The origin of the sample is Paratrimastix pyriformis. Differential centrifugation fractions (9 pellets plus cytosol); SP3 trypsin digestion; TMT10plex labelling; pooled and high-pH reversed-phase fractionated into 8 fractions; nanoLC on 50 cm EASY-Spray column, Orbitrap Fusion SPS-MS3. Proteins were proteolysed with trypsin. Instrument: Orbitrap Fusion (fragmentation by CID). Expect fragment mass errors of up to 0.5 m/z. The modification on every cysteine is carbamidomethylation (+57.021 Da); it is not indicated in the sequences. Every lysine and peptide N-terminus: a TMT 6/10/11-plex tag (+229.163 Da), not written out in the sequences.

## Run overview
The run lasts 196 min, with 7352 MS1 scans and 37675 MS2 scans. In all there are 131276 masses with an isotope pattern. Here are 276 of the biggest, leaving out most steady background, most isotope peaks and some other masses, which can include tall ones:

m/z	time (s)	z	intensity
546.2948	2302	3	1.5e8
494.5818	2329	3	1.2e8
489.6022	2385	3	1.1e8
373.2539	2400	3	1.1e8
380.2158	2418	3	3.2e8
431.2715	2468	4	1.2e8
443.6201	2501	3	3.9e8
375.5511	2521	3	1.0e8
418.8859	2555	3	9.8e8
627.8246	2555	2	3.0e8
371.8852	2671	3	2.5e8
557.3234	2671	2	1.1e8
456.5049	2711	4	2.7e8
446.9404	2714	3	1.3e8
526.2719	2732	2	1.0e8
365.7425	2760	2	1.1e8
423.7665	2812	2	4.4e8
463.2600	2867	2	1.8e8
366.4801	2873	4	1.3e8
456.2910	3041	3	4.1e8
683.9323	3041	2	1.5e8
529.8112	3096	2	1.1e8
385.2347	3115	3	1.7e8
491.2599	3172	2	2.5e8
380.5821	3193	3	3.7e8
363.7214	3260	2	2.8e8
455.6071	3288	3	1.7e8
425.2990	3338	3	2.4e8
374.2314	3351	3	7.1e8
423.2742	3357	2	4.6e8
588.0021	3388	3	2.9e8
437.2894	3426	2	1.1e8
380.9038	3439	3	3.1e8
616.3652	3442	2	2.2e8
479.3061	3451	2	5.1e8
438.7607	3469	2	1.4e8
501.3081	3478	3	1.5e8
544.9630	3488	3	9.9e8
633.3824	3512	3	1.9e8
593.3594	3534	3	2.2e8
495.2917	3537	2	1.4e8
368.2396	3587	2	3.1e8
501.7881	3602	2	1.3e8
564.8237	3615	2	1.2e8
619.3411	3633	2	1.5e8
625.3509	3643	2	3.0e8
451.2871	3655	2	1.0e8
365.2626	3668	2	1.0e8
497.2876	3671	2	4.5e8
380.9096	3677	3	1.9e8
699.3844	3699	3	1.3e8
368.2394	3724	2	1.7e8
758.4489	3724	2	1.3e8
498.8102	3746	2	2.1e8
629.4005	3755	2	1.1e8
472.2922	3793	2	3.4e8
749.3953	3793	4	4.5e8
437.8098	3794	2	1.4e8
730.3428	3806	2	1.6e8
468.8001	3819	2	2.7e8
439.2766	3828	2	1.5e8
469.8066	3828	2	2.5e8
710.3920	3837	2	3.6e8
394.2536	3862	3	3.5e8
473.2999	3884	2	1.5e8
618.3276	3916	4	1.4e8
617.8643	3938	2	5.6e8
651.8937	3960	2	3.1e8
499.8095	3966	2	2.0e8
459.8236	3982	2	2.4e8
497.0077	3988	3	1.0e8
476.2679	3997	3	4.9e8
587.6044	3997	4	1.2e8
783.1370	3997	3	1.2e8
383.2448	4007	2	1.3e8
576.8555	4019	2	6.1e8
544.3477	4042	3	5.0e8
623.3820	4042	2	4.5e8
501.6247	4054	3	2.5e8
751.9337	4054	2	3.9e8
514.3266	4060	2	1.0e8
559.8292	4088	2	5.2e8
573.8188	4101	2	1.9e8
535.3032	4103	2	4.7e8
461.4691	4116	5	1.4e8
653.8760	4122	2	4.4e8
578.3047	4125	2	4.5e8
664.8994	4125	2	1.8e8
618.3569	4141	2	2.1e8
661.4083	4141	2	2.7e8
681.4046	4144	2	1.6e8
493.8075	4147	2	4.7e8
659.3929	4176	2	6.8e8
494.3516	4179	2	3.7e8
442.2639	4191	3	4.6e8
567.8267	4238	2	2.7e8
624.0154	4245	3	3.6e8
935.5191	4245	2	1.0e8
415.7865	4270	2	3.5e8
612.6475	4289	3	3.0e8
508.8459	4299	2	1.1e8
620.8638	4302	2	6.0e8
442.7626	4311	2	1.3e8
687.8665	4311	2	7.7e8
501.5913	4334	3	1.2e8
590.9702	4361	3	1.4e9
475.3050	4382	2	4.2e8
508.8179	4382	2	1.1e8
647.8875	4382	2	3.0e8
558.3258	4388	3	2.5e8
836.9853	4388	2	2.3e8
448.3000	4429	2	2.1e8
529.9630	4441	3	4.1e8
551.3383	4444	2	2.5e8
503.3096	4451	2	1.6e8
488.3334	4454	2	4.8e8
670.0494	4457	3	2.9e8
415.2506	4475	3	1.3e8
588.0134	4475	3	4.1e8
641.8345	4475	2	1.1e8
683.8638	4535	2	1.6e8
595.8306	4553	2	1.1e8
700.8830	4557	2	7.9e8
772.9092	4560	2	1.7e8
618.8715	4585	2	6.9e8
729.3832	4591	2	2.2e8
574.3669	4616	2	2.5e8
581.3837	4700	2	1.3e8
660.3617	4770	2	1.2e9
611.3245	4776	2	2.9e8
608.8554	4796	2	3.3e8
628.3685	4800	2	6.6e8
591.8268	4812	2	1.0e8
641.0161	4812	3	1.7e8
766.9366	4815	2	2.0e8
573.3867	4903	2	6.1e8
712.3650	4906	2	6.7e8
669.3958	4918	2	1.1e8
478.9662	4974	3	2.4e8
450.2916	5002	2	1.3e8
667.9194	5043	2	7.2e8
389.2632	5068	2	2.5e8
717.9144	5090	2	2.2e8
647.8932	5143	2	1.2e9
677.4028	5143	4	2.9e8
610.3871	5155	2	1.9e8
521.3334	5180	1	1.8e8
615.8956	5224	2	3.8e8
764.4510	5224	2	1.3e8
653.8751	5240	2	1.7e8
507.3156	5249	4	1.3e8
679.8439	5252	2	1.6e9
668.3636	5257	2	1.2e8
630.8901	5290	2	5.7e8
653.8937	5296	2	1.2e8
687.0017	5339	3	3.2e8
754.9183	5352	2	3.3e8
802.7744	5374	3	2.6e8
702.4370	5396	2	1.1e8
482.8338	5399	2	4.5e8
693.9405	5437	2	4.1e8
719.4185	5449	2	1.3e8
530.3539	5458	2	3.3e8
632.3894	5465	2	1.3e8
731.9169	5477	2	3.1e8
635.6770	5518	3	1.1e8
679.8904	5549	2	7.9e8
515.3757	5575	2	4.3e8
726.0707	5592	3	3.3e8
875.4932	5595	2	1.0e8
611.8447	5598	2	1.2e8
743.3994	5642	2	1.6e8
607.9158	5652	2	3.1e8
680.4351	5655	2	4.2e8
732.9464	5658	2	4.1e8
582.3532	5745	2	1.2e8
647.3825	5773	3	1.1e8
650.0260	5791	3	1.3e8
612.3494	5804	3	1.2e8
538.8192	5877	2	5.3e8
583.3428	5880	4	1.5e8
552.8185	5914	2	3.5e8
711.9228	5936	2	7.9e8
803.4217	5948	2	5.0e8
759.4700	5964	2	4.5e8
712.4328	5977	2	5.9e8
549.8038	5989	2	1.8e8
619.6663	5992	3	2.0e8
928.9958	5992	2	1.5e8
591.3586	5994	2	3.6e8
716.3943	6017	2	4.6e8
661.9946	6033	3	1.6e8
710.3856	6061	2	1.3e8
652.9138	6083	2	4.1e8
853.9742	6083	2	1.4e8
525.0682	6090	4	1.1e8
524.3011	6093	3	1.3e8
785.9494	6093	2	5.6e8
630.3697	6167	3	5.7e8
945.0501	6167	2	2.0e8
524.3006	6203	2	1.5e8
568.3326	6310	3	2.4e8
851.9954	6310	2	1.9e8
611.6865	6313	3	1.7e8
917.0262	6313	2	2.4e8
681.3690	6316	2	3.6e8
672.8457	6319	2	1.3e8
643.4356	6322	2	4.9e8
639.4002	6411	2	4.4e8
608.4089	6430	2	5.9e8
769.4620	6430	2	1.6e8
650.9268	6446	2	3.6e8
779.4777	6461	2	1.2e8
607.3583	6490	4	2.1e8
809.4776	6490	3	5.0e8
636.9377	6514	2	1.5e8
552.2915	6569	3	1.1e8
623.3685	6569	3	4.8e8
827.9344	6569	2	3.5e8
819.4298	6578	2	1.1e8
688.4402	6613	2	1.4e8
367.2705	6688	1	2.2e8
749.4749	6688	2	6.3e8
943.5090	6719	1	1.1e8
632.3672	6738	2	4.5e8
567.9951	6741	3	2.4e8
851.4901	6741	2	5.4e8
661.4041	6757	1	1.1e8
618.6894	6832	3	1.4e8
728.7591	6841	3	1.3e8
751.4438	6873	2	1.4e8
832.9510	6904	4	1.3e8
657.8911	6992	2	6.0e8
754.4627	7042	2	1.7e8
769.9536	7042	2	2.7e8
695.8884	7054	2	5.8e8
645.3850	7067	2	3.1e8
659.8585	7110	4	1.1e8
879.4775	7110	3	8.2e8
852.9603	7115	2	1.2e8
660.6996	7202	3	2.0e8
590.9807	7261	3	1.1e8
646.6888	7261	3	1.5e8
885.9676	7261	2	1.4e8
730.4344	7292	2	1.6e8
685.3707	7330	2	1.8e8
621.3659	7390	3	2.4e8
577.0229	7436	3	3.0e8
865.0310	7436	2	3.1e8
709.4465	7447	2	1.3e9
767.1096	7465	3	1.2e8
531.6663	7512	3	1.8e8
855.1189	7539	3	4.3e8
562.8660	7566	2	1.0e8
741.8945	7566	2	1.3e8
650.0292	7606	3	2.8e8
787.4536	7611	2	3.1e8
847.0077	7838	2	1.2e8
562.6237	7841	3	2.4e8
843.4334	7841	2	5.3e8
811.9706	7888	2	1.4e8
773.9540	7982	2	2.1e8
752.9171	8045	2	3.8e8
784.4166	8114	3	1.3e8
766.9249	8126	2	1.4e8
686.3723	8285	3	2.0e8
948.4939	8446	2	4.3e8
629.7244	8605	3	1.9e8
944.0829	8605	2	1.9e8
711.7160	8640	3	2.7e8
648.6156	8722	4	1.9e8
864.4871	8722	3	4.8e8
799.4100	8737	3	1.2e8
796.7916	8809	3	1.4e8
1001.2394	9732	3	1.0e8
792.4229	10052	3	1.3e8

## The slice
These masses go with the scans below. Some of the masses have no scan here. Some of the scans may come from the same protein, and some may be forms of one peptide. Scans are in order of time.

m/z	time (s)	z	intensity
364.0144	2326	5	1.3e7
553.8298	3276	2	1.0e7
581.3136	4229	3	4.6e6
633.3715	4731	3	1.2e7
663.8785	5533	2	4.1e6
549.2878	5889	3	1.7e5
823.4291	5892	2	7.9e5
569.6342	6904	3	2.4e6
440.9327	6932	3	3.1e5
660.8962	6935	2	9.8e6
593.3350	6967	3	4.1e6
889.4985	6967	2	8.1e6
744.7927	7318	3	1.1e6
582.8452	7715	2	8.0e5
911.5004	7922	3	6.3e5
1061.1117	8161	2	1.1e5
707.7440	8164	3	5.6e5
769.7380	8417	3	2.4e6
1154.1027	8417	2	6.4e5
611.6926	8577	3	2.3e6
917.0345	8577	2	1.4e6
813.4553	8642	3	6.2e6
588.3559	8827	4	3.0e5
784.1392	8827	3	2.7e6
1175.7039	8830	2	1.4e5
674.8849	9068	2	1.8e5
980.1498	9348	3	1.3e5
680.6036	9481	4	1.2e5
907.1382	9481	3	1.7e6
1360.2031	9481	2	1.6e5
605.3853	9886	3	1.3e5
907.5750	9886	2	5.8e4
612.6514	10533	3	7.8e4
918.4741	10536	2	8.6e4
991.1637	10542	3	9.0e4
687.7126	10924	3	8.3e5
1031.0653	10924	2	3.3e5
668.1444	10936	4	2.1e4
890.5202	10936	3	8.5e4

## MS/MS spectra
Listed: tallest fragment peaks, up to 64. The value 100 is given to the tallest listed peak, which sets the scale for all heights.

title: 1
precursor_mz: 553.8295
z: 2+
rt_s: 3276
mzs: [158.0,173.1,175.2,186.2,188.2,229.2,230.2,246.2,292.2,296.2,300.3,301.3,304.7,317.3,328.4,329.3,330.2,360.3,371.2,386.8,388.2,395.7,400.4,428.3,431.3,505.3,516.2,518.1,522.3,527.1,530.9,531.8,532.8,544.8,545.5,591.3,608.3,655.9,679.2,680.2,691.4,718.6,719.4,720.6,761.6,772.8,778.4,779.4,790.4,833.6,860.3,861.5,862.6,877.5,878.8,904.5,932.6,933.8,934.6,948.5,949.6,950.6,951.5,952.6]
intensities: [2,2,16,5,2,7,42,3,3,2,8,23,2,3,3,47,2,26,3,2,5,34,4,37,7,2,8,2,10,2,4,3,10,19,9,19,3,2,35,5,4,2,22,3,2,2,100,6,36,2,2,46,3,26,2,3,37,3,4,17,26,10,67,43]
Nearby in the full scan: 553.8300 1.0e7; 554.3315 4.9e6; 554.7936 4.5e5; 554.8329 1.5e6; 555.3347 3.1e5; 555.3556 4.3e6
Assigned peaks:
175.2 y1 +R
246.2 y2 +A
388.2 y4 +AA
516.2 y5 +Q
679.2 y6 +Y
778.4 y7 +V
329.3 b1 +V
428.3 b2 +V
591.3 b3 +Y
719.4 b4 +Q
790.4 b5 +A
861.5 b6 +A
932.6 b7 +A
158.0 y1-NH3
229.2 y2-NH3
371.2 y4-NH3
301.3 a1
400.4 a2
691.4 a4
904.5 a7
544.8 prec-H2O++
680.2 y6 13C
779.4 y7 13C
862.6 b6 13C
933.8 b7 13C
Best candidate: VVYQAAAR
Probability correct: 99%
Protein: Aldehyde dehydrogenase (PAPYR_6856, A0ABQ8UEA7)

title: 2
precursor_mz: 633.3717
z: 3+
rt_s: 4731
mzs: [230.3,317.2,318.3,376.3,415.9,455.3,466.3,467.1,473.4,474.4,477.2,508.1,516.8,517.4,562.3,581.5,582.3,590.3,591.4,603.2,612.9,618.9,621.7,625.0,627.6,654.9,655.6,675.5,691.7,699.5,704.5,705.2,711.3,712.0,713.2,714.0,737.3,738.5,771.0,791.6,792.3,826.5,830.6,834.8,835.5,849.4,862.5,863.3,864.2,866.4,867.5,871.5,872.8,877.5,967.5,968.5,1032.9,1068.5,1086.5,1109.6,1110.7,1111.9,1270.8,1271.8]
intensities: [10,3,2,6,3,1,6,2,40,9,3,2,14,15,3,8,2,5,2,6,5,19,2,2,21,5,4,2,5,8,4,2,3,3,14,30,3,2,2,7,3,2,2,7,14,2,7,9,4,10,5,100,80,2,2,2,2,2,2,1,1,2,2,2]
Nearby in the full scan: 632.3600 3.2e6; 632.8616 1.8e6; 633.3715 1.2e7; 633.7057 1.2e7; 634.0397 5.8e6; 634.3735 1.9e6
Assigned peaks:
376.3 y1 +K
473.4 y2 +P
415.9 y3++ +K
466.3 y4++ +T
516.8 y5++ +T
581.5 y6++ +E
654.9 y7++ +F
711.3 y8++ +L
791.6 y9++ +C
317.2 b1 +S
477.2 b2 +C
590.3 b3 +L
737.3 b4 +F
866.4 b5 +E
967.5 b6 +T
1068.5 b7 +T
713.2 b8++ +K
704.5 b8-H2O++
562.3 a3
627.6 prec-H2O+++
474.4 y2 13C
591.4 b3 13C
738.5 b4 13C
867.5 b5 13C
Best candidate: SCLFETTKPK
Probability correct: 99%
Protein: Flavo-diiron protein FprA1 (PAPYR_9608, A0ABQ8UF57)

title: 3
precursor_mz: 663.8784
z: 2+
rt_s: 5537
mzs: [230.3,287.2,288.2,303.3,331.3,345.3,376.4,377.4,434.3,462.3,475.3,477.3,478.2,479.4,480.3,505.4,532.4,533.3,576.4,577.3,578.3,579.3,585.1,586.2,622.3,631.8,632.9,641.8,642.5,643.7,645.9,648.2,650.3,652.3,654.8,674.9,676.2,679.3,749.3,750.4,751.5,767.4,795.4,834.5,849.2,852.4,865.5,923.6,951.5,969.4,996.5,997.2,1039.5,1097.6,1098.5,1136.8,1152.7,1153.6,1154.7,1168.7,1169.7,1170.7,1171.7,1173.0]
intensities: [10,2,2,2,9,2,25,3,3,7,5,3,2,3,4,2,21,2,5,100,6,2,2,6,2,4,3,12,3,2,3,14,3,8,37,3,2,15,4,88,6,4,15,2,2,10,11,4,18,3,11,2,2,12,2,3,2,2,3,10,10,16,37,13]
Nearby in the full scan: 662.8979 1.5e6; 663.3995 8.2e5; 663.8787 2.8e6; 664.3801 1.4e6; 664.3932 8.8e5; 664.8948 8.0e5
Assigned peaks:
376.4 y1 +K
475.3 y2 +V
532.4 y3 +G
679.3 y4 +F
750.4 y5 +A
865.5 y6 +D
996.5 y7 +M
331.3 b1 +T
462.3 b2 +M
577.3 b3 +D
648.2 b4 +A
795.4 b5 +F
852.4 b6 +G
951.5 b7 +V
303.3 a1
434.3 a2
767.4 a5
923.6 a7
654.8 prec-H2O++
377.4 y1 13C
533.3 y3 13C
578.3 b3 13C
751.5 y5 13C
Best candidate: TMDAFGVK
Probability correct: 99%
Protein: Flavo-diiron protein FprA1 (PAPYR_9608, A0ABQ8UF57)

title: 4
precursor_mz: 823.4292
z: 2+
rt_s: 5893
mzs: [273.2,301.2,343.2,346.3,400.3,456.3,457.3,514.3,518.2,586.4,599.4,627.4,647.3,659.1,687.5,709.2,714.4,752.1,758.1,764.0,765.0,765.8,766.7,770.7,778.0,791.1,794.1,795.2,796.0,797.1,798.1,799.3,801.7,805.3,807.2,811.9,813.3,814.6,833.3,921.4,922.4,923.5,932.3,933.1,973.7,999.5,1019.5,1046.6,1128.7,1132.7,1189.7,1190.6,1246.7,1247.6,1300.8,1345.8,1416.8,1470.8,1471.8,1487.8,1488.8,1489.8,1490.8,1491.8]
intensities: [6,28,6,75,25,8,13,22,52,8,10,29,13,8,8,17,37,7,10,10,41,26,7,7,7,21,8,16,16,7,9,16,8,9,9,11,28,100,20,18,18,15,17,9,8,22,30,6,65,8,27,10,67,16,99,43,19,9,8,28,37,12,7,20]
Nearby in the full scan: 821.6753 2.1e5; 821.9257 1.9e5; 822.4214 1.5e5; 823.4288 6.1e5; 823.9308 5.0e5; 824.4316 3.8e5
Assigned peaks:
346.3 y3 +NGR
518.2 y5 +GD
647.3 y6 +E
833.3 y7 +W
932.3 y8 +V
1019.5 y9 +S
1132.7 y10 +L
1189.7 y11 +G
1246.7 y12 +G
1345.8 y13 +V
301.2 b1 +A
400.3 b2 +V
457.3 b3 +G
514.3 b4 +G
627.4 b5 +L
714.4 b6 +S
813.3 b7 +V
999.5 b8 +W
1128.7 b9 +E
1300.8 b11 +GD
586.4 y11-H2O++
273.2 a1
599.4 a5
814.6 prec-H2O++
933.1 y8 13C
1190.6 y11 13C
1247.6 y12 13C
Best candidate: AVGGLSVWEGDNGR
Probability correct: 99%
Protein: Right handed beta helix domain-containing protein (PAPYR_3208, A0ABQ8UN16)

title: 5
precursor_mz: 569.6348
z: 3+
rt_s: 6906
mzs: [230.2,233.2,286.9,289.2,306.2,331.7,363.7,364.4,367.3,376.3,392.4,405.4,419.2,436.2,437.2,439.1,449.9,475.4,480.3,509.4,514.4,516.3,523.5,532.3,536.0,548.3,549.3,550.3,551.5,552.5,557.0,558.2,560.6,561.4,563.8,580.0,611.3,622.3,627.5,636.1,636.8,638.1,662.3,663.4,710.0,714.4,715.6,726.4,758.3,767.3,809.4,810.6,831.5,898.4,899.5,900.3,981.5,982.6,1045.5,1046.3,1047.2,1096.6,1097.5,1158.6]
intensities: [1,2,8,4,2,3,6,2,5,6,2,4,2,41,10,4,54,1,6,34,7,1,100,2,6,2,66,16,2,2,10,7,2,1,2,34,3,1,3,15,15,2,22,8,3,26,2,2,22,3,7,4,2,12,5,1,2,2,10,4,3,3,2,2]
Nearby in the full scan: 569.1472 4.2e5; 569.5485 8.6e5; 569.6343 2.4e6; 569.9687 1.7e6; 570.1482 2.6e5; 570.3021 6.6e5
Assigned peaks:
289.2 y2 +NR
436.2 y3 +F
549.3 y4 +L
662.3 y5 +I
331.7 y5++
809.4 y6 +F
405.4 y6++
981.5 y8 +GD
1096.6 y9 +D
367.3 b1 +H
480.3 b2 +I
611.3 b3 +M
306.2 b3++
726.4 b4 +D
363.7 b4++
392.4 b5++ +G
898.4 b6 +D
449.9 b6++
1045.5 b7 +F
523.5 b7++
1158.6 b8 +I
580.0 b8++
636.8 b9++ +L
710.0 b10++ +F
532.3 y4-NH3
758.3 b11-NH3++ or b11-H2O++
437.2 y3 13C
550.3 y4 13C
663.4 y5 13C
810.6 y6 13C
899.5 b6 13C
1046.3 b7 13C
1097.5 y9 13C
Best candidate: HIMDGDFILFNR
Probability correct: 99%
Protein: DNA-directed RNA polymerase subunit (PAPYR_1390, A0ABQ8USU9)

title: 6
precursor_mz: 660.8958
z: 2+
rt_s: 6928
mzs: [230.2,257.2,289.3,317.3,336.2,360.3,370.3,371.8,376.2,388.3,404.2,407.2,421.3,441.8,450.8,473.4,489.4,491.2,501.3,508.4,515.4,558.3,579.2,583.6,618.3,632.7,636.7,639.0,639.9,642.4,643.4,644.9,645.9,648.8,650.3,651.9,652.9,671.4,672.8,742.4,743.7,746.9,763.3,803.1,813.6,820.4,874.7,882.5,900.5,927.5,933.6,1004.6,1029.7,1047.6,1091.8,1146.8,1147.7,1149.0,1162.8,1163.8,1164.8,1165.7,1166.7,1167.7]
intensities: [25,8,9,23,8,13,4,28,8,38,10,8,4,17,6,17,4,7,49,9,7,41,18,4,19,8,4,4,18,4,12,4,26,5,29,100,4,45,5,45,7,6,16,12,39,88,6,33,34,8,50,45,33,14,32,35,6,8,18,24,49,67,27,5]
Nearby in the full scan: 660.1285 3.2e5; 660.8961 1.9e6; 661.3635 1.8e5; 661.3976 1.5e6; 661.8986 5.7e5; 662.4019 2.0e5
Assigned peaks:
421.3 y3 +FVR
508.4 y4 +S
579.2 y5 +A
650.3 y6 +A
763.3 y7 +L
820.4 y8 +G
933.6 y9 +L
1004.6 y10 +A
317.3 b1 +S
388.3 b2 +A
501.3 b3 +L
558.3 b4 +G
671.4 b5 +L
742.4 b6 +A
813.6 b7 +A
900.5 b8 +S
1047.6 b9 +F
1146.8 b10 +V
257.2 y2-NH3
404.2 y3-NH3
491.2 y4-NH3
370.3 b2-H2O
882.5 b8-H2O
289.3 a1
360.3 a2
473.4 a3
643.4 a5
651.9 prec-H2O++
1147.7 b10 13C
Best candidate: SALGLAASFVR
Probability correct: 99%
Protein: Flavo-diiron protein FprA1 (PAPYR_9608, A0ABQ8UF57)

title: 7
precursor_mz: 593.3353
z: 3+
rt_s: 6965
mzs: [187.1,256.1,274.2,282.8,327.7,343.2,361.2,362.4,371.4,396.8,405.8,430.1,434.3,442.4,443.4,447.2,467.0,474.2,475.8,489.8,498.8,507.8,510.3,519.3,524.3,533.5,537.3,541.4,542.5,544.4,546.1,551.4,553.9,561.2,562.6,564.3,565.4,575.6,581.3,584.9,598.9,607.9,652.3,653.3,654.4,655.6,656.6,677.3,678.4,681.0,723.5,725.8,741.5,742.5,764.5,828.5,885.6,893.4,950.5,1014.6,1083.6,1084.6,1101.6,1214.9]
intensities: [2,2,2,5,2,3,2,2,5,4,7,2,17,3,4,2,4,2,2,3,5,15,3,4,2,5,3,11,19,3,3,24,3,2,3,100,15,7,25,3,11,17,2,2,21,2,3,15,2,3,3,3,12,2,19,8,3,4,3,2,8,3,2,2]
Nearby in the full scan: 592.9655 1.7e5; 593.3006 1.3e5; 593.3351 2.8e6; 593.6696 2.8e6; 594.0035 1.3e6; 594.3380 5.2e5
Assigned peaks:
564.3 y4
282.8 y4++
677.3 y5 +L
764.5 y6 +S
893.4 y7 +E
950.5 y8 +G
475.8 y8++
519.3 y9++ +S
343.2 b1 +L
442.4 b2 +V
541.4 b3 +V
654.4 b4 +L
741.5 b5 +S
828.5 b6 +S
885.6 b7 +G
443.4 b7++
1014.6 b8 +E
507.8 b8++
1101.6 b9 +S
551.4 b9++
607.9 b10++ +L
656.6 b11++ +P
723.5 b5-H2O
434.3 b7-H2O++
498.8 b8-H2O++
1083.6 b9-H2O
542.5 b9-H2O++
598.9 b10-H2O++
565.4 y4 13C
655.6 b4 13C
678.4 y5 13C
742.5 b5 13C
1084.6 b9-H2O 13C
Best candidate: LVVLSSGESLPYER
Probability correct: 99%
Protein: Flavo-diiron protein FprA1 (PAPYR_9608, A0ABQ8UF57)

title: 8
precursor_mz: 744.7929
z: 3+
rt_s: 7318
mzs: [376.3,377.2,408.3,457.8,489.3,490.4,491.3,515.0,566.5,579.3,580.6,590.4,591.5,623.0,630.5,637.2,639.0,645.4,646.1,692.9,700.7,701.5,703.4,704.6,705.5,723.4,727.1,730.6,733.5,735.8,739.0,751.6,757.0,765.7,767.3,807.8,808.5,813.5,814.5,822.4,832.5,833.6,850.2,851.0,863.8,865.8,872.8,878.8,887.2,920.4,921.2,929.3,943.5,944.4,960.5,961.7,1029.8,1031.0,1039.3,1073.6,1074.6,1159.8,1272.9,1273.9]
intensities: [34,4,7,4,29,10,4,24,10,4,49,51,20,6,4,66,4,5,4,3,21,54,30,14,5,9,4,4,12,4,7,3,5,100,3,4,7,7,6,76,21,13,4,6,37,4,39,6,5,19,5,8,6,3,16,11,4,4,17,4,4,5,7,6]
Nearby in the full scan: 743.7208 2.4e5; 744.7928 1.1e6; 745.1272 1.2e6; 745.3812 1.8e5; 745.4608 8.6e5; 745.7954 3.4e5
Assigned peaks:
376.3 y1 +K
489.3 y2 +L
590.4 y3 +T
703.4 y4 +L
832.5 y5 +E
960.5 y6 +Q
1073.6 y7 +L
457.8 b4++
515.0 b5++ +N
1159.8 b6 +M
580.6 b6++
1272.9 b7 +L
637.2 b7++
765.7 b9++ +QE
822.4 b10++ +L
872.8 b11++ +T
943.5 y6-NH3
920.4 b12-H2O++ or b12-NH3++
377.2 y1 13C
490.4 y2 13C
591.5 y3 13C
704.6 y4 13C
833.6 y5 13C
944.4 y6-NH3 13C
961.7 y6 13C
1074.6 y7 13C
1273.9 b7 13C
Best candidate: KVEVNMLQELTLK
Probability correct: 99%
Protein: DNA-directed RNA polymerase subunit (PAPYR_1390, A0ABQ8USU9)

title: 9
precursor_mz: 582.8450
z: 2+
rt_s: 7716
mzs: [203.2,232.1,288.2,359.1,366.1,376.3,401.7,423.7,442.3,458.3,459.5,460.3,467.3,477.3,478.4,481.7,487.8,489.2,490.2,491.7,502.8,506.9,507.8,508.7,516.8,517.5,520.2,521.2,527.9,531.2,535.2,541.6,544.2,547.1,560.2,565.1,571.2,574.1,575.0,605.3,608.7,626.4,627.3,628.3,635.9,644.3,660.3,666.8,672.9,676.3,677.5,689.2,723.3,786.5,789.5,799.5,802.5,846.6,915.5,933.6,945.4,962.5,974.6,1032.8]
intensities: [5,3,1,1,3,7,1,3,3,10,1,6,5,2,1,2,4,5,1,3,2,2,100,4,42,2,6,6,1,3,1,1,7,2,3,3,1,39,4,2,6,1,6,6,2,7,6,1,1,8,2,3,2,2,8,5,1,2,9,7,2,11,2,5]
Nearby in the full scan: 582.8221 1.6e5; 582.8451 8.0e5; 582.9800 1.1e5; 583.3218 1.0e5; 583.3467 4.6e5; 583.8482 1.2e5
Assigned peaks:
232.1 y2 +VN
376.3 y4 +GS
489.2 y5 +L
560.2 y6 +A
723.3 y7 +Y
442.3 b2 +LV
676.3 b4 +YA
789.5 b5 +L
846.6 b6 +G
933.6 b7 +S
1032.8 b8 +V
915.5 b7-H2O
574.1 prec-H2O++
490.2 y5 13C
Best candidate: LVYALGSVN
Probability correct: 99%
Protein: Flavo-diiron protein FprA1 (PAPYR_9608, A0ABQ8UF57)

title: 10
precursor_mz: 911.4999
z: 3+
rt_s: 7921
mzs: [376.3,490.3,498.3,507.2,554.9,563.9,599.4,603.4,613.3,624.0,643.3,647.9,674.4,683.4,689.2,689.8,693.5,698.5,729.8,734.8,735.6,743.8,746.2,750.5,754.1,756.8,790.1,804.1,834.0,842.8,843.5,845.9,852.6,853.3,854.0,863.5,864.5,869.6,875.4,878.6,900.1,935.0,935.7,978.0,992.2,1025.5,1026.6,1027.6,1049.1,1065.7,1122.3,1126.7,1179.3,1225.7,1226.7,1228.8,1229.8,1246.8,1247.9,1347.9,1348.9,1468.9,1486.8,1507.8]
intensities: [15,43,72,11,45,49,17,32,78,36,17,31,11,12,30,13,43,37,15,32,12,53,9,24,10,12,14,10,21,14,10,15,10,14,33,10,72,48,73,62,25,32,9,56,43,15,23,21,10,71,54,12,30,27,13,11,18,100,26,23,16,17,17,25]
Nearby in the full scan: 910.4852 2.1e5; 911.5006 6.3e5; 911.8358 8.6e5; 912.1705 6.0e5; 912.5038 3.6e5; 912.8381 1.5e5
Assigned peaks:
376.3 y1 +K
490.3 y2 +N
603.4 y3 +L
750.5 y4 +F
864.5 y5 +N
1246.8 y9
624.0 y9++
1347.9 y10 +T
674.4 y10++
1507.8 y11 +C
804.1 y12++ +V
643.3 b3 +EHF
507.2 b7++
1126.7 b8 +L
563.9 b8++
1225.7 b9 +V
613.3 b9++
693.5 b10++ +C
1486.8 b11 +T
743.8 b11++
842.8 b13++ +PT
878.6 b14++ +A
935.0 b15++ +L
992.2 b16++ +N
1065.7 b17++ +F
1122.3 b18++ +L
1179.3 b19++ +N
1228.8 y9-H2O
1229.8 y9-NH3
834.0 b13-H2O++
869.6 b14-H2O++
1226.7 b9 13C
1247.9 y9 13C
1348.9 y10 13C
Best candidate: EHFPTATLVCTPTALNFLNK
Probability correct: 99%
Protein: Flavo-diiron protein FprA1 (PAPYR_9608, A0ABQ8UF57)

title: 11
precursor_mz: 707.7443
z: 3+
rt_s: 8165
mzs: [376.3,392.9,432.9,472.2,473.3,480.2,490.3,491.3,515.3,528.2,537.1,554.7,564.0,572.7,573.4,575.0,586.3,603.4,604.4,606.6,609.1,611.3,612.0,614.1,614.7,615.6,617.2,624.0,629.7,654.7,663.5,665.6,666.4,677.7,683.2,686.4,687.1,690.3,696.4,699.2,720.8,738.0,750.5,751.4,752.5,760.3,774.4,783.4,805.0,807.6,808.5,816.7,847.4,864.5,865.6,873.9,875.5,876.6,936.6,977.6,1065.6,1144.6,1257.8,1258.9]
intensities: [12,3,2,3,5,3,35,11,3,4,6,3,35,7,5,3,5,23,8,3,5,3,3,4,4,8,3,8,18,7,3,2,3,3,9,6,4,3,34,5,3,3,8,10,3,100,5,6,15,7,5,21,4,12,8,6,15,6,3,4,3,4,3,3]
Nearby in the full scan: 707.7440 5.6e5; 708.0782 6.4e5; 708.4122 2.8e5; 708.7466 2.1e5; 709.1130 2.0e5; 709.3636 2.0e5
Relative to scan 10, this peptide measures about 611.27 Da lighter. The peaks in common include scan 10's y1, y2, y3, y4, y5 and y9++. Moved by the same mass, divided by the ion's charge: that scan's b8 to 515.3 (b3 here), b11 to 875.5 (b6 here), b15++ to 629.7 (b10++ here), b16++ to 686.4 (b11++ here), b17++ to 760.3 (b12++ here).
Assigned peaks:
376.3 y1 +K
490.3 y2 +N
603.4 y3 +L
750.5 y4 +F
864.5 y5 +N
977.6 y6 +L
624.0 y9++ +PTA
515.3 b3 +ATL
774.4 b5 +VC
875.5 b6 +T
1144.6 b9 +PTA
1257.8 b10 +L
629.7 b10++
686.4 b11++ +N
760.3 b12++ +F
816.7 b13++ +L
473.3 y2-NH3
564.0 b9-H2O++
751.4 b12-H2O++ or b12-NH3++
491.3 y2 13C
604.4 y3 13C
865.6 y5 13C
876.6 b6 13C
Best candidate: ATLVCTPTALNFLNK
Probability correct: 99%
Protein: Flavo-diiron protein FprA1 (PAPYR_9608, A0ABQ8UF57)

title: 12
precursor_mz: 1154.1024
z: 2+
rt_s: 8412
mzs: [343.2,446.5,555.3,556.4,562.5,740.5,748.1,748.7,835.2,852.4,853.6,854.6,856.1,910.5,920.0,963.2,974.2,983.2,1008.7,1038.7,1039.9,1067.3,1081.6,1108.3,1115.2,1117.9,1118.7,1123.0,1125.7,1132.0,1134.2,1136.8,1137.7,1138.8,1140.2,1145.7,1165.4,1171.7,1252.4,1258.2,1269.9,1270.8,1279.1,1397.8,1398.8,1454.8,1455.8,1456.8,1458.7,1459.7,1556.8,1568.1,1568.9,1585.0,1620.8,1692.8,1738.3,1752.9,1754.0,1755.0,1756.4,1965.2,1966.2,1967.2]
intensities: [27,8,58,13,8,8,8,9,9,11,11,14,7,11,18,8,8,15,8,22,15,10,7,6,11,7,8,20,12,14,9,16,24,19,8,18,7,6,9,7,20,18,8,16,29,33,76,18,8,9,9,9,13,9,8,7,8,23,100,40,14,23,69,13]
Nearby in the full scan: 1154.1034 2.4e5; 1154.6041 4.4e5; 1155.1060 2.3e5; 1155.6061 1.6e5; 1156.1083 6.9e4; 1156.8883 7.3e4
Assigned peaks:
852.4 y7
1038.7 y8 +W
1137.7 y9 +V
1397.8 y11 +PY
1454.8 y12 +G
1568.1 y13 +L
1752.9 y15 +GQ
1965.2 y17 +PD
983.2 y17++
343.2 b1 +L
555.3 b3 +PD
740.5 b5 +GQ
910.5 b7 +LG
1269.9 b10 +PYV
1455.8 b11 +W
974.2 y17-H2O++
556.4 b3 13C
1039.9 y8 13C
1138.8 y9 13C
1270.8 b10 13C
1456.8 b11 13C
Best candidate: LPDGQLGPYVWQTYADVR
Probability correct: 90%
Protein: Long chain acyl-CoA synthetase 7 (PAPYR_4193, A0ABQ8UP42)

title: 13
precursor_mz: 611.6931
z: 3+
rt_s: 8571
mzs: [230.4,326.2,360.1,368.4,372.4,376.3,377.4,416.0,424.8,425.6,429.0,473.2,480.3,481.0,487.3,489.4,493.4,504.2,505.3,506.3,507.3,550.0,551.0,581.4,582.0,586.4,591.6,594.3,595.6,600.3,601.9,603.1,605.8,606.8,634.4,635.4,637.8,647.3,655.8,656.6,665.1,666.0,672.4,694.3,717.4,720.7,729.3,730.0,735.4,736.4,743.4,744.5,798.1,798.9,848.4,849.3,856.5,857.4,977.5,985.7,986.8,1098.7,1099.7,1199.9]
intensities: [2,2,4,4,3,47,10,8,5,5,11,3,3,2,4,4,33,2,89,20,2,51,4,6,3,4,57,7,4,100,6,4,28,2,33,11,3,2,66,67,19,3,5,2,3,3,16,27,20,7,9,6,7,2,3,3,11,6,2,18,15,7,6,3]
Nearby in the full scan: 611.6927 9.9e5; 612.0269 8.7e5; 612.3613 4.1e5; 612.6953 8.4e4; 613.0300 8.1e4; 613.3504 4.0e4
Assigned peaks:
376.3 y1 +K
505.3 y2 +E
634.4 y3 +E
735.4 y4 +T
848.4 y5 +L
424.8 y5++
977.5 y6 +E
489.4 y6++
581.4 y8++ +AI
672.4 b4
743.4 b5 +A
856.5 b6 +I
429.0 b6++
985.7 b7 +E
493.4 b7++
1098.7 b8 +L
550.0 b8++
600.3 b9++ +T
665.1 b10++ +E
729.3 b11++ +E
487.3 y2-H2O
717.4 y4-H2O
591.6 b9-H2O++
655.8 b10-H2O++
605.8 prec-H2O+++
377.4 y1 13C
506.3 y2 13C
635.4 y3 13C
736.4 y4 13C
744.5 b5 13C
857.4 b6 13C
1099.7 b8 13C
Best candidate: TILDAIELTEEK
Probability correct: 99%
Protein: Long chain acyl-CoA synthetase 7 (PAPYR_4193, A0ABQ8UP42)

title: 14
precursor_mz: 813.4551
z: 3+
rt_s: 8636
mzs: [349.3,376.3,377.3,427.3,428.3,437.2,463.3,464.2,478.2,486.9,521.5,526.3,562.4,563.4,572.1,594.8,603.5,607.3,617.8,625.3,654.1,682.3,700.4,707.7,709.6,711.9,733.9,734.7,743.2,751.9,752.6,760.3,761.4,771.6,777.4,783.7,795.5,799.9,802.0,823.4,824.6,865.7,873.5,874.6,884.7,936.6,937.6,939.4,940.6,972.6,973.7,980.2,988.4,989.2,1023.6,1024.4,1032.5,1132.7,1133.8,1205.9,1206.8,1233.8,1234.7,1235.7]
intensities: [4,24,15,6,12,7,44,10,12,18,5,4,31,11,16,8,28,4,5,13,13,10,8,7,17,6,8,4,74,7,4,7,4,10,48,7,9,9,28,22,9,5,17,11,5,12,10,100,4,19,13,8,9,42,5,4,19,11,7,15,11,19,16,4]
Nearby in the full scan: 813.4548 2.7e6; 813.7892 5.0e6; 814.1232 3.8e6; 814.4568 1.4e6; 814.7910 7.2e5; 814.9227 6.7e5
Assigned peaks:
376.3 y1 +K
463.3 y2 +S
562.4 y3 +V
709.6 y4 +F
823.4 y5 +N
936.6 y6 +L
603.5 y9++ +PTA
654.1 y10++ +T
733.9 y11++ +C
783.7 y12++ +V
873.5 b6
972.6 b7 +V
486.9 b7++
1132.7 b8 +C
1233.8 b9 +T
751.9 b12++ +PTA
865.7 b14++ +LN
939.4 b15++ +F
988.4 b16++ +V
1032.5 b17++ +S
743.2 b12-H2O++
349.3 a1
464.2 y2 13C
563.4 y3 13C
824.6 y5 13C
874.6 b6 13C
973.7 b7 13C
1133.8 b8 13C
1234.7 b9 13C
Best candidate: FPNATLVCTPTALNFVSK
Probability correct: 99%
Protein: Flavo-diiron protein FprA1 (PAPYR_9608, A0ABQ8UF57)

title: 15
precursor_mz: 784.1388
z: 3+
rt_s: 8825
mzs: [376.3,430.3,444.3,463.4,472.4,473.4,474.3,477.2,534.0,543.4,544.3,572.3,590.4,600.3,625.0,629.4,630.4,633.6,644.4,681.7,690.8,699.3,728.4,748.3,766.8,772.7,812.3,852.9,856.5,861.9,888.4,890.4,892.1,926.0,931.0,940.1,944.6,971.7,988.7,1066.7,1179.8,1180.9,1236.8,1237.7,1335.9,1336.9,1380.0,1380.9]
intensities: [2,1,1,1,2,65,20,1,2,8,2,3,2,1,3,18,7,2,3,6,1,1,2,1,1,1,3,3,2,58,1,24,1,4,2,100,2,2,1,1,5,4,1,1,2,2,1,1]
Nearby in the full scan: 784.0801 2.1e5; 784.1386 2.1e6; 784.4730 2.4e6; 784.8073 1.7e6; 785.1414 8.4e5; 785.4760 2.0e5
Assigned peaks:
376.3 y1 +K
473.4 y2 +P
572.3 y3 +V
629.4 y4 +G
543.4 b3 +TVI
644.4 b4 +T
1179.8 b9
812.3 b13++
861.9 b14++ +V
890.4 b15++ +G
625.0 b10-H2O++
474.3 y2 13C
544.3 b3 13C
630.4 y4 13C
1180.9 b9 13C
Best candidate: TVITPDPLLSIDQVGVPK
Probability correct: 99%
Protein: DNA-directed RNA polymerase subunit (PAPYR_1390, A0ABQ8USU9)

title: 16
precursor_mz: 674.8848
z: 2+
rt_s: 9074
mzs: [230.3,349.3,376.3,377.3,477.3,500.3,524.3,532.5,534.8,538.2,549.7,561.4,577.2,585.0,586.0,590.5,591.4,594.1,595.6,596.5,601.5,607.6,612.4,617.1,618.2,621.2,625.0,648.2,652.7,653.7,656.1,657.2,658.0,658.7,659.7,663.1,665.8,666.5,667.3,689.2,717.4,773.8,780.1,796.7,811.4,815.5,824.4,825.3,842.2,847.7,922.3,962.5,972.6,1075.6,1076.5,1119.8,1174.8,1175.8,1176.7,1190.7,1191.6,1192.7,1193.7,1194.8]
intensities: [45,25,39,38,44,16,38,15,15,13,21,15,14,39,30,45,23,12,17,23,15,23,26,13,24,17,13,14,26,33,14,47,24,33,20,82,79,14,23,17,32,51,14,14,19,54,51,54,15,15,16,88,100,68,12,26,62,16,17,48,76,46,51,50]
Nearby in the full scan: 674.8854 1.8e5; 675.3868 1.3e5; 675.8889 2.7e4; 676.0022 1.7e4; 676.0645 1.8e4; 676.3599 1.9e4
Assigned peaks:
591.4 y5
972.6 y8 +FFS
524.3 b2 +FF
815.5 b5 +FSG
962.5 b6 +F
1075.6 b7 +L
1174.8 b8 +V
349.3 a1
665.8 prec-H2O++
1076.5 b7 13C
1175.8 b8 13C
Best candidate: FFFSGFLVR
Probability correct: 99%
Protein: GRAM domain-containing protein (PAPYR_5229, A0ABQ8UKJ2)

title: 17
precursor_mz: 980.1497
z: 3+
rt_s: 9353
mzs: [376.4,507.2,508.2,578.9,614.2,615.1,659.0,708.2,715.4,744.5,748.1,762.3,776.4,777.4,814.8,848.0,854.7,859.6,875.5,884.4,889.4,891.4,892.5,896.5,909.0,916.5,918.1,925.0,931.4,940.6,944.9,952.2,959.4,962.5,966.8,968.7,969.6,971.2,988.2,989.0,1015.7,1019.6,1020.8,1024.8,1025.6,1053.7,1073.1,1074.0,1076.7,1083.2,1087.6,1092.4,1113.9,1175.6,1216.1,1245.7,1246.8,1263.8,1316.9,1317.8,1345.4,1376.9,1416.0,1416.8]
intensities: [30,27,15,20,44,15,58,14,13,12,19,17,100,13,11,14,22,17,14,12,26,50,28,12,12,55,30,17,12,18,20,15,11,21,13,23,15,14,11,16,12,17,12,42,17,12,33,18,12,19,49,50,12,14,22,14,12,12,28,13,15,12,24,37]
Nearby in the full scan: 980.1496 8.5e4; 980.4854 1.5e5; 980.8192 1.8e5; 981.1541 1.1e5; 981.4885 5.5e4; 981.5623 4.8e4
Assigned peaks:
376.4 y1 +K
776.4 y5
891.4 y6 +D
1019.6 y7 +Q
762.3 y11++
1083.2 y18++
889.4 b5
1087.6 b7 +VV
1245.7 b9 +SA
659.0 b10++ +A
896.5 b14++
1024.8 b16++ +QQ
1015.7 b16-H2O++
1073.1 b17-H2O++
777.4 y5 13C
892.5 y6 13C
1020.8 y7 13C
1246.8 b9 13C
Best candidate: FFSYDVVSAAVFNDQQDPGDMK
Probability correct: 99%
Protein: Uncharacterized protein (PAPYR_1626, A0ABQ8UW06)

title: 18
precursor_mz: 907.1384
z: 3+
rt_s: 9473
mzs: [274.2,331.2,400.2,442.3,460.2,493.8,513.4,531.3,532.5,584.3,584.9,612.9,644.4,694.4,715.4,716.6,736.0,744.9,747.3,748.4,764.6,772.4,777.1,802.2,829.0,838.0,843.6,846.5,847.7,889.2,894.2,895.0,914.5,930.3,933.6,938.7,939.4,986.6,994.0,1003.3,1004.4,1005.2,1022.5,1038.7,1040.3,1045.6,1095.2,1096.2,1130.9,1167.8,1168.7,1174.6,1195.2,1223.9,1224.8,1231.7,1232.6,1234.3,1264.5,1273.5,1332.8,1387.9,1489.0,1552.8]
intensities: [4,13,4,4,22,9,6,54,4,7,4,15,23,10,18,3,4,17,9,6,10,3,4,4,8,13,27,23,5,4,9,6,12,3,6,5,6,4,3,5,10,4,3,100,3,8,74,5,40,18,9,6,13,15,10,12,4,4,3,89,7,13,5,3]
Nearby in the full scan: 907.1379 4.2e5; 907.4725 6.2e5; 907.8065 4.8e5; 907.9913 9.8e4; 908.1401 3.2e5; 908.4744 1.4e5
Assigned peaks:
274.2 y2 +VR
331.2 y3 +G
460.2 y4 +E
531.3 y5 +A
644.4 y6 +I
715.4 y7 +A
843.6 y8 +Q
914.5 y9 +A
1045.6 y10 +M
1174.6 y11 +E
1231.7 y12 +G
1332.8 y13 +T
1552.8 y15 +GY
777.1 y15++
894.2 y17++ +AY
400.2 b2 +VA
584.3 b4 +LA
747.3 b5 +Y
846.5 b6 +V
933.6 b7 +S
1004.4 b8 +A
1167.8 b9 +Y
612.9 b10++ +G
1387.9 b11 +Y
694.4 b11++
1489.0 b12 +T
744.9 b12++
838.0 b14++ +GE
1038.7 b18++
1095.2 b19++ +I
1130.9 b20++ +A
1195.2 b21++ +E
1223.9 b22++ +G
1273.5 b23++ +V
442.3 y4-H2O
986.6 b8-H2O
736.0 b12-H2O++
764.6 b13-H2O++
829.0 b14-H2O++
994.0 b17-H2O++
532.5 y5 13C
716.6 y7 13C
847.7 b6 13C
1168.7 b9 13C
1232.6 y12 13C
Best candidate: VALAYVSAYGYTGEMAQAIAEGVR
Probability correct: 99%
Protein: Flavo-diiron protein FprA1 (PAPYR_9608, A0ABQ8UF57)

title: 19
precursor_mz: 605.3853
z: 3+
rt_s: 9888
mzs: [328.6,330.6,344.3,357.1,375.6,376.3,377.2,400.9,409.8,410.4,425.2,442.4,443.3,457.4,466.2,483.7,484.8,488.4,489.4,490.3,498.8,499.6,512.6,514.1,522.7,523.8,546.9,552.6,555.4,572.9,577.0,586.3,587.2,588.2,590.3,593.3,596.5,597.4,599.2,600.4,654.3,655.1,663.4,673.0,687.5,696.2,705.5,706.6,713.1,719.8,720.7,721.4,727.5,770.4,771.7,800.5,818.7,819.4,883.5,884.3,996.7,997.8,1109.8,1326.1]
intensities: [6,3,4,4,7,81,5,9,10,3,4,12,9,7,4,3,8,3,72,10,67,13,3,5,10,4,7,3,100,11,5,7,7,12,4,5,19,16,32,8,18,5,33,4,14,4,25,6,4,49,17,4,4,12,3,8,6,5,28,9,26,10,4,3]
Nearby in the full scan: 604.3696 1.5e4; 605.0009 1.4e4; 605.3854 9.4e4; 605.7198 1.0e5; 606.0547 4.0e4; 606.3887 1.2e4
Assigned peaks:
376.3 y1 +K
489.4 y2 +L
705.5 y4 +TD
818.7 y5 +L
409.8 y5++
522.7 y7++ +LI
770.4 b5
883.5 b6 +L
442.4 b6++
996.7 b7 +I
498.8 b7++
1109.8 b8 +L
555.4 b8++
663.4 b10++ +TD
719.8 b11++ +L
586.3 y3-H2O
687.5 y4-H2O
800.5 y5-H2O
654.3 b10-H2O++
377.2 y1 13C
490.3 y2 13C
706.6 y4 13C
997.8 b7 13C
Best candidate: LQEIGLILTDLK
Probability correct: 99%
Protein: Aldehyde dehydrogenase (PAPYR_6856, A0ABQ8UEA7)

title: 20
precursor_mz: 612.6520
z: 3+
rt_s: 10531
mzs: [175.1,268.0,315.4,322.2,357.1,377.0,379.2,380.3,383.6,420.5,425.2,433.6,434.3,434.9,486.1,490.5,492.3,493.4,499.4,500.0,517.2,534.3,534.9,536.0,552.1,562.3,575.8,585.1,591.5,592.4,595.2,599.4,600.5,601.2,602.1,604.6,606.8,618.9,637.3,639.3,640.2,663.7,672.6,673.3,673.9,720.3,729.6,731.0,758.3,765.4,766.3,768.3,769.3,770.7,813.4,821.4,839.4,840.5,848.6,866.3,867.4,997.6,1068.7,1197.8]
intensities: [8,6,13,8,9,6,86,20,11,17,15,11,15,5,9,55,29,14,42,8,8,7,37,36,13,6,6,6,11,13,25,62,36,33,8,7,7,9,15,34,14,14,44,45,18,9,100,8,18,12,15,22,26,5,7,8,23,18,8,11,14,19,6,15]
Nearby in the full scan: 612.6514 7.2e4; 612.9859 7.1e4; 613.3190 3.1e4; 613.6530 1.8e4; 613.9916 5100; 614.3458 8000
Assigned peaks:
175.1 y1 +R
322.2 y2 +M(ox)
379.2 y3 +G
492.3 y4 +L
639.3 y5 +F
768.3 y6 +E
839.4 y7 +A
420.5 y7++
486.1 y8++ +M
673.9 y11++ +FQT
377.0 b1 +F
637.3 b3 +LF
765.4 b4 +Q
997.6 b6 +TM
499.4 b6++
1068.7 b7 +A
534.9 b7++
1197.8 b8 +E
599.4 b8++
673.3 b9++ +F
729.6 b10++ +L
758.3 b11++ +G
821.4 y7-H2O
848.6 b5-H2O
490.5 b2 or b6-H2O++
606.8 prec-H2O+++
380.3 y3 13C
640.2 y5 13C
Best candidate: FLFQTMAEFLGM(ox)R
Probability correct: 99%
Protein: Long chain acyl-CoA synthetase 7 (PAPYR_4193, A0ABQ8UP42)

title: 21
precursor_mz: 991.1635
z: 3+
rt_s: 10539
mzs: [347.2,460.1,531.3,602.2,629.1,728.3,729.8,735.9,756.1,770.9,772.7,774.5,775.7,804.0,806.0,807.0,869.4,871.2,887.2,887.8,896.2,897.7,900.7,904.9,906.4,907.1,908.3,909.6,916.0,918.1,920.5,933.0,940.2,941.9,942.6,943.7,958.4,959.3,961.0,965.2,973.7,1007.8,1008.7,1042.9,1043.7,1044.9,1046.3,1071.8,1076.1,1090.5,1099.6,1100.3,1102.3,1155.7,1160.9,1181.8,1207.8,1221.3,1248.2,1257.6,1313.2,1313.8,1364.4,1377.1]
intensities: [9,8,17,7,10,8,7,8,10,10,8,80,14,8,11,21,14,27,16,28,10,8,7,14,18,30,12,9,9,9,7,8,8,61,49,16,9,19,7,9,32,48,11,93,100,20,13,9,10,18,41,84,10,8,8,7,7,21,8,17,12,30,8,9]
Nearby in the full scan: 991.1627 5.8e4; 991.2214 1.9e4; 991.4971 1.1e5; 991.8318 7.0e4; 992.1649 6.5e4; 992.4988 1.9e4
Assigned peaks: no ion series assigned
Best candidate: not identified

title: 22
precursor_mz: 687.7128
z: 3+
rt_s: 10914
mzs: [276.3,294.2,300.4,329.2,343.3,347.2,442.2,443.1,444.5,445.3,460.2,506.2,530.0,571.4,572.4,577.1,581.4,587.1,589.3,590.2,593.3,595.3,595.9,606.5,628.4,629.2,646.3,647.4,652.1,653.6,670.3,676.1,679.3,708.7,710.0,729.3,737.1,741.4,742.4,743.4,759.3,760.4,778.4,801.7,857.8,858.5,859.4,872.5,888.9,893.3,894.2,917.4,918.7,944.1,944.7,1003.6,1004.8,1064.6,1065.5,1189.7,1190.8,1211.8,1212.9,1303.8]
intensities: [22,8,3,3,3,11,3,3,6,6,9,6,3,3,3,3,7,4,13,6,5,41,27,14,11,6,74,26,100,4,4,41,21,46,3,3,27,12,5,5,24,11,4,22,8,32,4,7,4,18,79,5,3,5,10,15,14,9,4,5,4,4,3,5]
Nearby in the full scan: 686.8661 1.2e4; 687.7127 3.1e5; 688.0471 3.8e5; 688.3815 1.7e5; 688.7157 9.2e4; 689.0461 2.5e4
Assigned peaks:
276.3 y2 +TR
347.2 y3 +A
460.2 y4 +I
589.3 y5 +E
646.3 y6 +G
759.3 y7 +L
872.5 y8 +L
530.0 y9++ +W
343.3 b1 +L
670.3 b4 +TPE
741.4 b5 +A
1003.6 b7 +FD
1189.7 b8 +W
595.3 b8++
652.1 b9++ +L
708.7 b10++ +L
737.1 b11++ +G
801.7 b12++ +E
893.3 b14++ +IA
944.1 b15++ +T
329.2 y3-H2O
442.2 y4-H2O
571.4 y5-H2O
628.4 y6-H2O
590.2 y5 13C
647.4 y6 13C
760.4 y7 13C
1190.8 b8 13C
Best candidate: LTPEAFDWLLGEIATR
Probability correct: 99%
Protein: DNA-directed RNA polymerase subunit (PAPYR_1390, A0ABQ8USU9)

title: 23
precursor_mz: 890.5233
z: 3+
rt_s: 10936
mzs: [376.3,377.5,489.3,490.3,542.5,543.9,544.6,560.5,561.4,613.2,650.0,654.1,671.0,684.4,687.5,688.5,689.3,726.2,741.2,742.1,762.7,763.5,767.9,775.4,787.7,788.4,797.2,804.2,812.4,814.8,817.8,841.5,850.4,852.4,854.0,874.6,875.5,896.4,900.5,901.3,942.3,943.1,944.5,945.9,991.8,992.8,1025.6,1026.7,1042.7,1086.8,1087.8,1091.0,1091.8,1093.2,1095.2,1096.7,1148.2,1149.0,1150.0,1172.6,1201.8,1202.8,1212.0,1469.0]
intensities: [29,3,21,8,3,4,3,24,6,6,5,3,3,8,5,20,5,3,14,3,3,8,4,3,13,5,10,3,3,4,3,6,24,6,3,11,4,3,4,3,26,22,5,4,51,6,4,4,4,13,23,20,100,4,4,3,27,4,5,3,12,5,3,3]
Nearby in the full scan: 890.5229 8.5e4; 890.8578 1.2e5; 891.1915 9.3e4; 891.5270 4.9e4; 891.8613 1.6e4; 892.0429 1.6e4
Assigned peaks:
376.3 y1 +K
489.3 y2 +L
560.5 y3 +A
688.5 y4 +Q
787.7 y5 +V
900.5 y6 +L
1042.7 y8 +AA
1469.0 y12
775.4 b5
874.6 b6 +V
1086.8 b8 +LV
1201.8 b9 +D
650.0 b10++ +P
850.4 b14++
942.3 b16++ +AL
991.8 b17++ +V
1091.0 b19++ +QA
542.5 y3-H2O
684.4 b11-H2O++
741.2 b12-H2O++
377.5 y1 13C
490.3 y2 13C
561.4 y3 13C
689.3 y4 13C
875.5 b6 13C
1202.8 b9 13C
Best candidate: VAPDYVLVDPSIEAALVQALK
Probability correct: 99%
Protein: Aldehyde dehydrogenase (PAPYR_6856, A0ABQ8UEA7)

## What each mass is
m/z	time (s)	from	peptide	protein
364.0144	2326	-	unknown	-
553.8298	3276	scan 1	VVYQAAAR	Aldehyde dehydrogenase (A0ABQ8UEA7)
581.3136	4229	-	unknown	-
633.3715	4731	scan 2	SCLFETTKPK	Flavo-diiron protein FprA1 (A0ABQ8UF57)
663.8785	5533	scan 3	TMDAFGVK	Flavo-diiron protein FprA1 (A0ABQ8UF57)
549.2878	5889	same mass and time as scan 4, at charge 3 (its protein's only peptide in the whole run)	AVGGLSVWEGDNGR	Right handed beta helix domain-containing protein (A0ABQ8UN16) (rests on one peptide)
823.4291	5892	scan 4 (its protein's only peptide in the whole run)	AVGGLSVWEGDNGR	Right handed beta helix domain-containing protein (A0ABQ8UN16) (rests on one peptide)
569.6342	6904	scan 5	HIMDGDFILFNR	DNA-directed RNA polymerase subunit (A0ABQ8USU9)
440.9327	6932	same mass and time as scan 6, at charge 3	SALGLAASFVR	Flavo-diiron protein FprA1 (A0ABQ8UF57)
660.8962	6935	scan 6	SALGLAASFVR	Flavo-diiron protein FprA1 (A0ABQ8UF57)
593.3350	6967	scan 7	LVVLSSGESLPYER	Flavo-diiron protein FprA1 (A0ABQ8UF57)
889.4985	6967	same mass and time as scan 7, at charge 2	LVVLSSGESLPYER	Flavo-diiron protein FprA1 (A0ABQ8UF57)
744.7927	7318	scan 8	KVEVNMLQELTLK	DNA-directed RNA polymerase subunit (A0ABQ8USU9)
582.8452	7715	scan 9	LVYALGSVN	Flavo-diiron protein FprA1 (A0ABQ8UF57)
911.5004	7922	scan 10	EHFPTATLVCTPTALNFLNK	Flavo-diiron protein FprA1 (A0ABQ8UF57)
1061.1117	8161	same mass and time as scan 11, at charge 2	ATLVCTPTALNFLNK	Flavo-diiron protein FprA1 (A0ABQ8UF57)
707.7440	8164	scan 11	ATLVCTPTALNFLNK	Flavo-diiron protein FprA1 (A0ABQ8UF57)
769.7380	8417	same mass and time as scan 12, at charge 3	LPDGQLGPYVWQTYADVR	Long chain acyl-CoA synthetase 7 (A0ABQ8UP42)
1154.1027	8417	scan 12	LPDGQLGPYVWQTYADVR	Long chain acyl-CoA synthetase 7 (A0ABQ8UP42)
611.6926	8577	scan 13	TILDAIELTEEK	Long chain acyl-CoA synthetase 7 (A0ABQ8UP42)
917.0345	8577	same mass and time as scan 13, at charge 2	TILDAIELTEEK	Long chain acyl-CoA synthetase 7 (A0ABQ8UP42)
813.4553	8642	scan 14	FPNATLVCTPTALNFVSK	Flavo-diiron protein FprA1 (A0ABQ8UF57)
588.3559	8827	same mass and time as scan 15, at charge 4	TVITPDPLLSIDQVGVPK	DNA-directed RNA polymerase subunit (A0ABQ8USU9)
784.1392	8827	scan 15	TVITPDPLLSIDQVGVPK	DNA-directed RNA polymerase subunit (A0ABQ8USU9)
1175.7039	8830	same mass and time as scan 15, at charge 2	TVITPDPLLSIDQVGVPK	DNA-directed RNA polymerase subunit (A0ABQ8USU9)
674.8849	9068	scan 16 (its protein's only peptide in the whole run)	FFFSGFLVR	GRAM domain-containing protein (A0ABQ8UKJ2) (rests on one peptide)
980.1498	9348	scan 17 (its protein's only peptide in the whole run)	FFSYDVVSAAVFNDQQDPGDMK	Uncharacterized protein (A0ABQ8UW06) (rests on one peptide)
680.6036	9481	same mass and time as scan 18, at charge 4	VALAYVSAYGYTGEMAQAIAEGVR	Flavo-diiron protein FprA1 (A0ABQ8UF57)
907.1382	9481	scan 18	VALAYVSAYGYTGEMAQAIAEGVR	Flavo-diiron protein FprA1 (A0ABQ8UF57)
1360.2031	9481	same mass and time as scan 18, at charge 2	VALAYVSAYGYTGEMAQAIAEGVR	Flavo-diiron protein FprA1 (A0ABQ8UF57)
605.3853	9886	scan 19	LQEIGLILTDLK	Aldehyde dehydrogenase (A0ABQ8UEA7)
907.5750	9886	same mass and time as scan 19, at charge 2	LQEIGLILTDLK	Aldehyde dehydrogenase (A0ABQ8UEA7)
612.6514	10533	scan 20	FLFQTMAEFLGM(ox)R	Long chain acyl-CoA synthetase 7 (A0ABQ8UP42)
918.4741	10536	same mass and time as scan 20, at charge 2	FLFQTMAEFLGM(ox)R	Long chain acyl-CoA synthetase 7 (A0ABQ8UP42)
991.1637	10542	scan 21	unknown	-
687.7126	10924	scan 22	LTPEAFDWLLGEIATR	DNA-directed RNA polymerase subunit (A0ABQ8USU9)
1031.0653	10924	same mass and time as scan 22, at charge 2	LTPEAFDWLLGEIATR	DNA-directed RNA polymerase subunit (A0ABQ8USU9)
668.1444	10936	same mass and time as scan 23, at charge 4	VAPDYVLVDPSIEAALVQALK	Aldehyde dehydrogenase (A0ABQ8UEA7)
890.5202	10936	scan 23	VAPDYVLVDPSIEAALVQALK	Aldehyde dehydrogenase (A0ABQ8UEA7)

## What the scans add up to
- Scans 1, 19 and 23: 3 peptides of Aldehyde dehydrogenase (PAPYR_6856, A0ABQ8UEA7). These scans cover residues 180-191, 316-323 and 366-386 of its 584 residues.
- Scans 2, 3, 6, 7, 9, 10, 11, 14 and 18: 9 peptides of Flavo-diiron protein FprA1 (PAPYR_9608, A0ABQ8UF57). These scans cover residues 103-122, 263-286, 487-496, 539-556, 1017-1039, 1238-1248 and 1254-1261 of its 1335 residues.
- Scans 5, 8, 15 and 22: 4 peptides of DNA-directed RNA polymerase subunit (PAPYR_1390, A0ABQ8USU9). These scans cover residues 362-379, 447-458, 1073-1088 and 1293-1305 of its 1816 residues.
- Scans 12, 13 and 20: 3 peptides of Long chain acyl-CoA synthetase 7 (PAPYR_4193, A0ABQ8UP42). These scans cover residues 100-111, 122-134 and 299-316 of its 972 residues.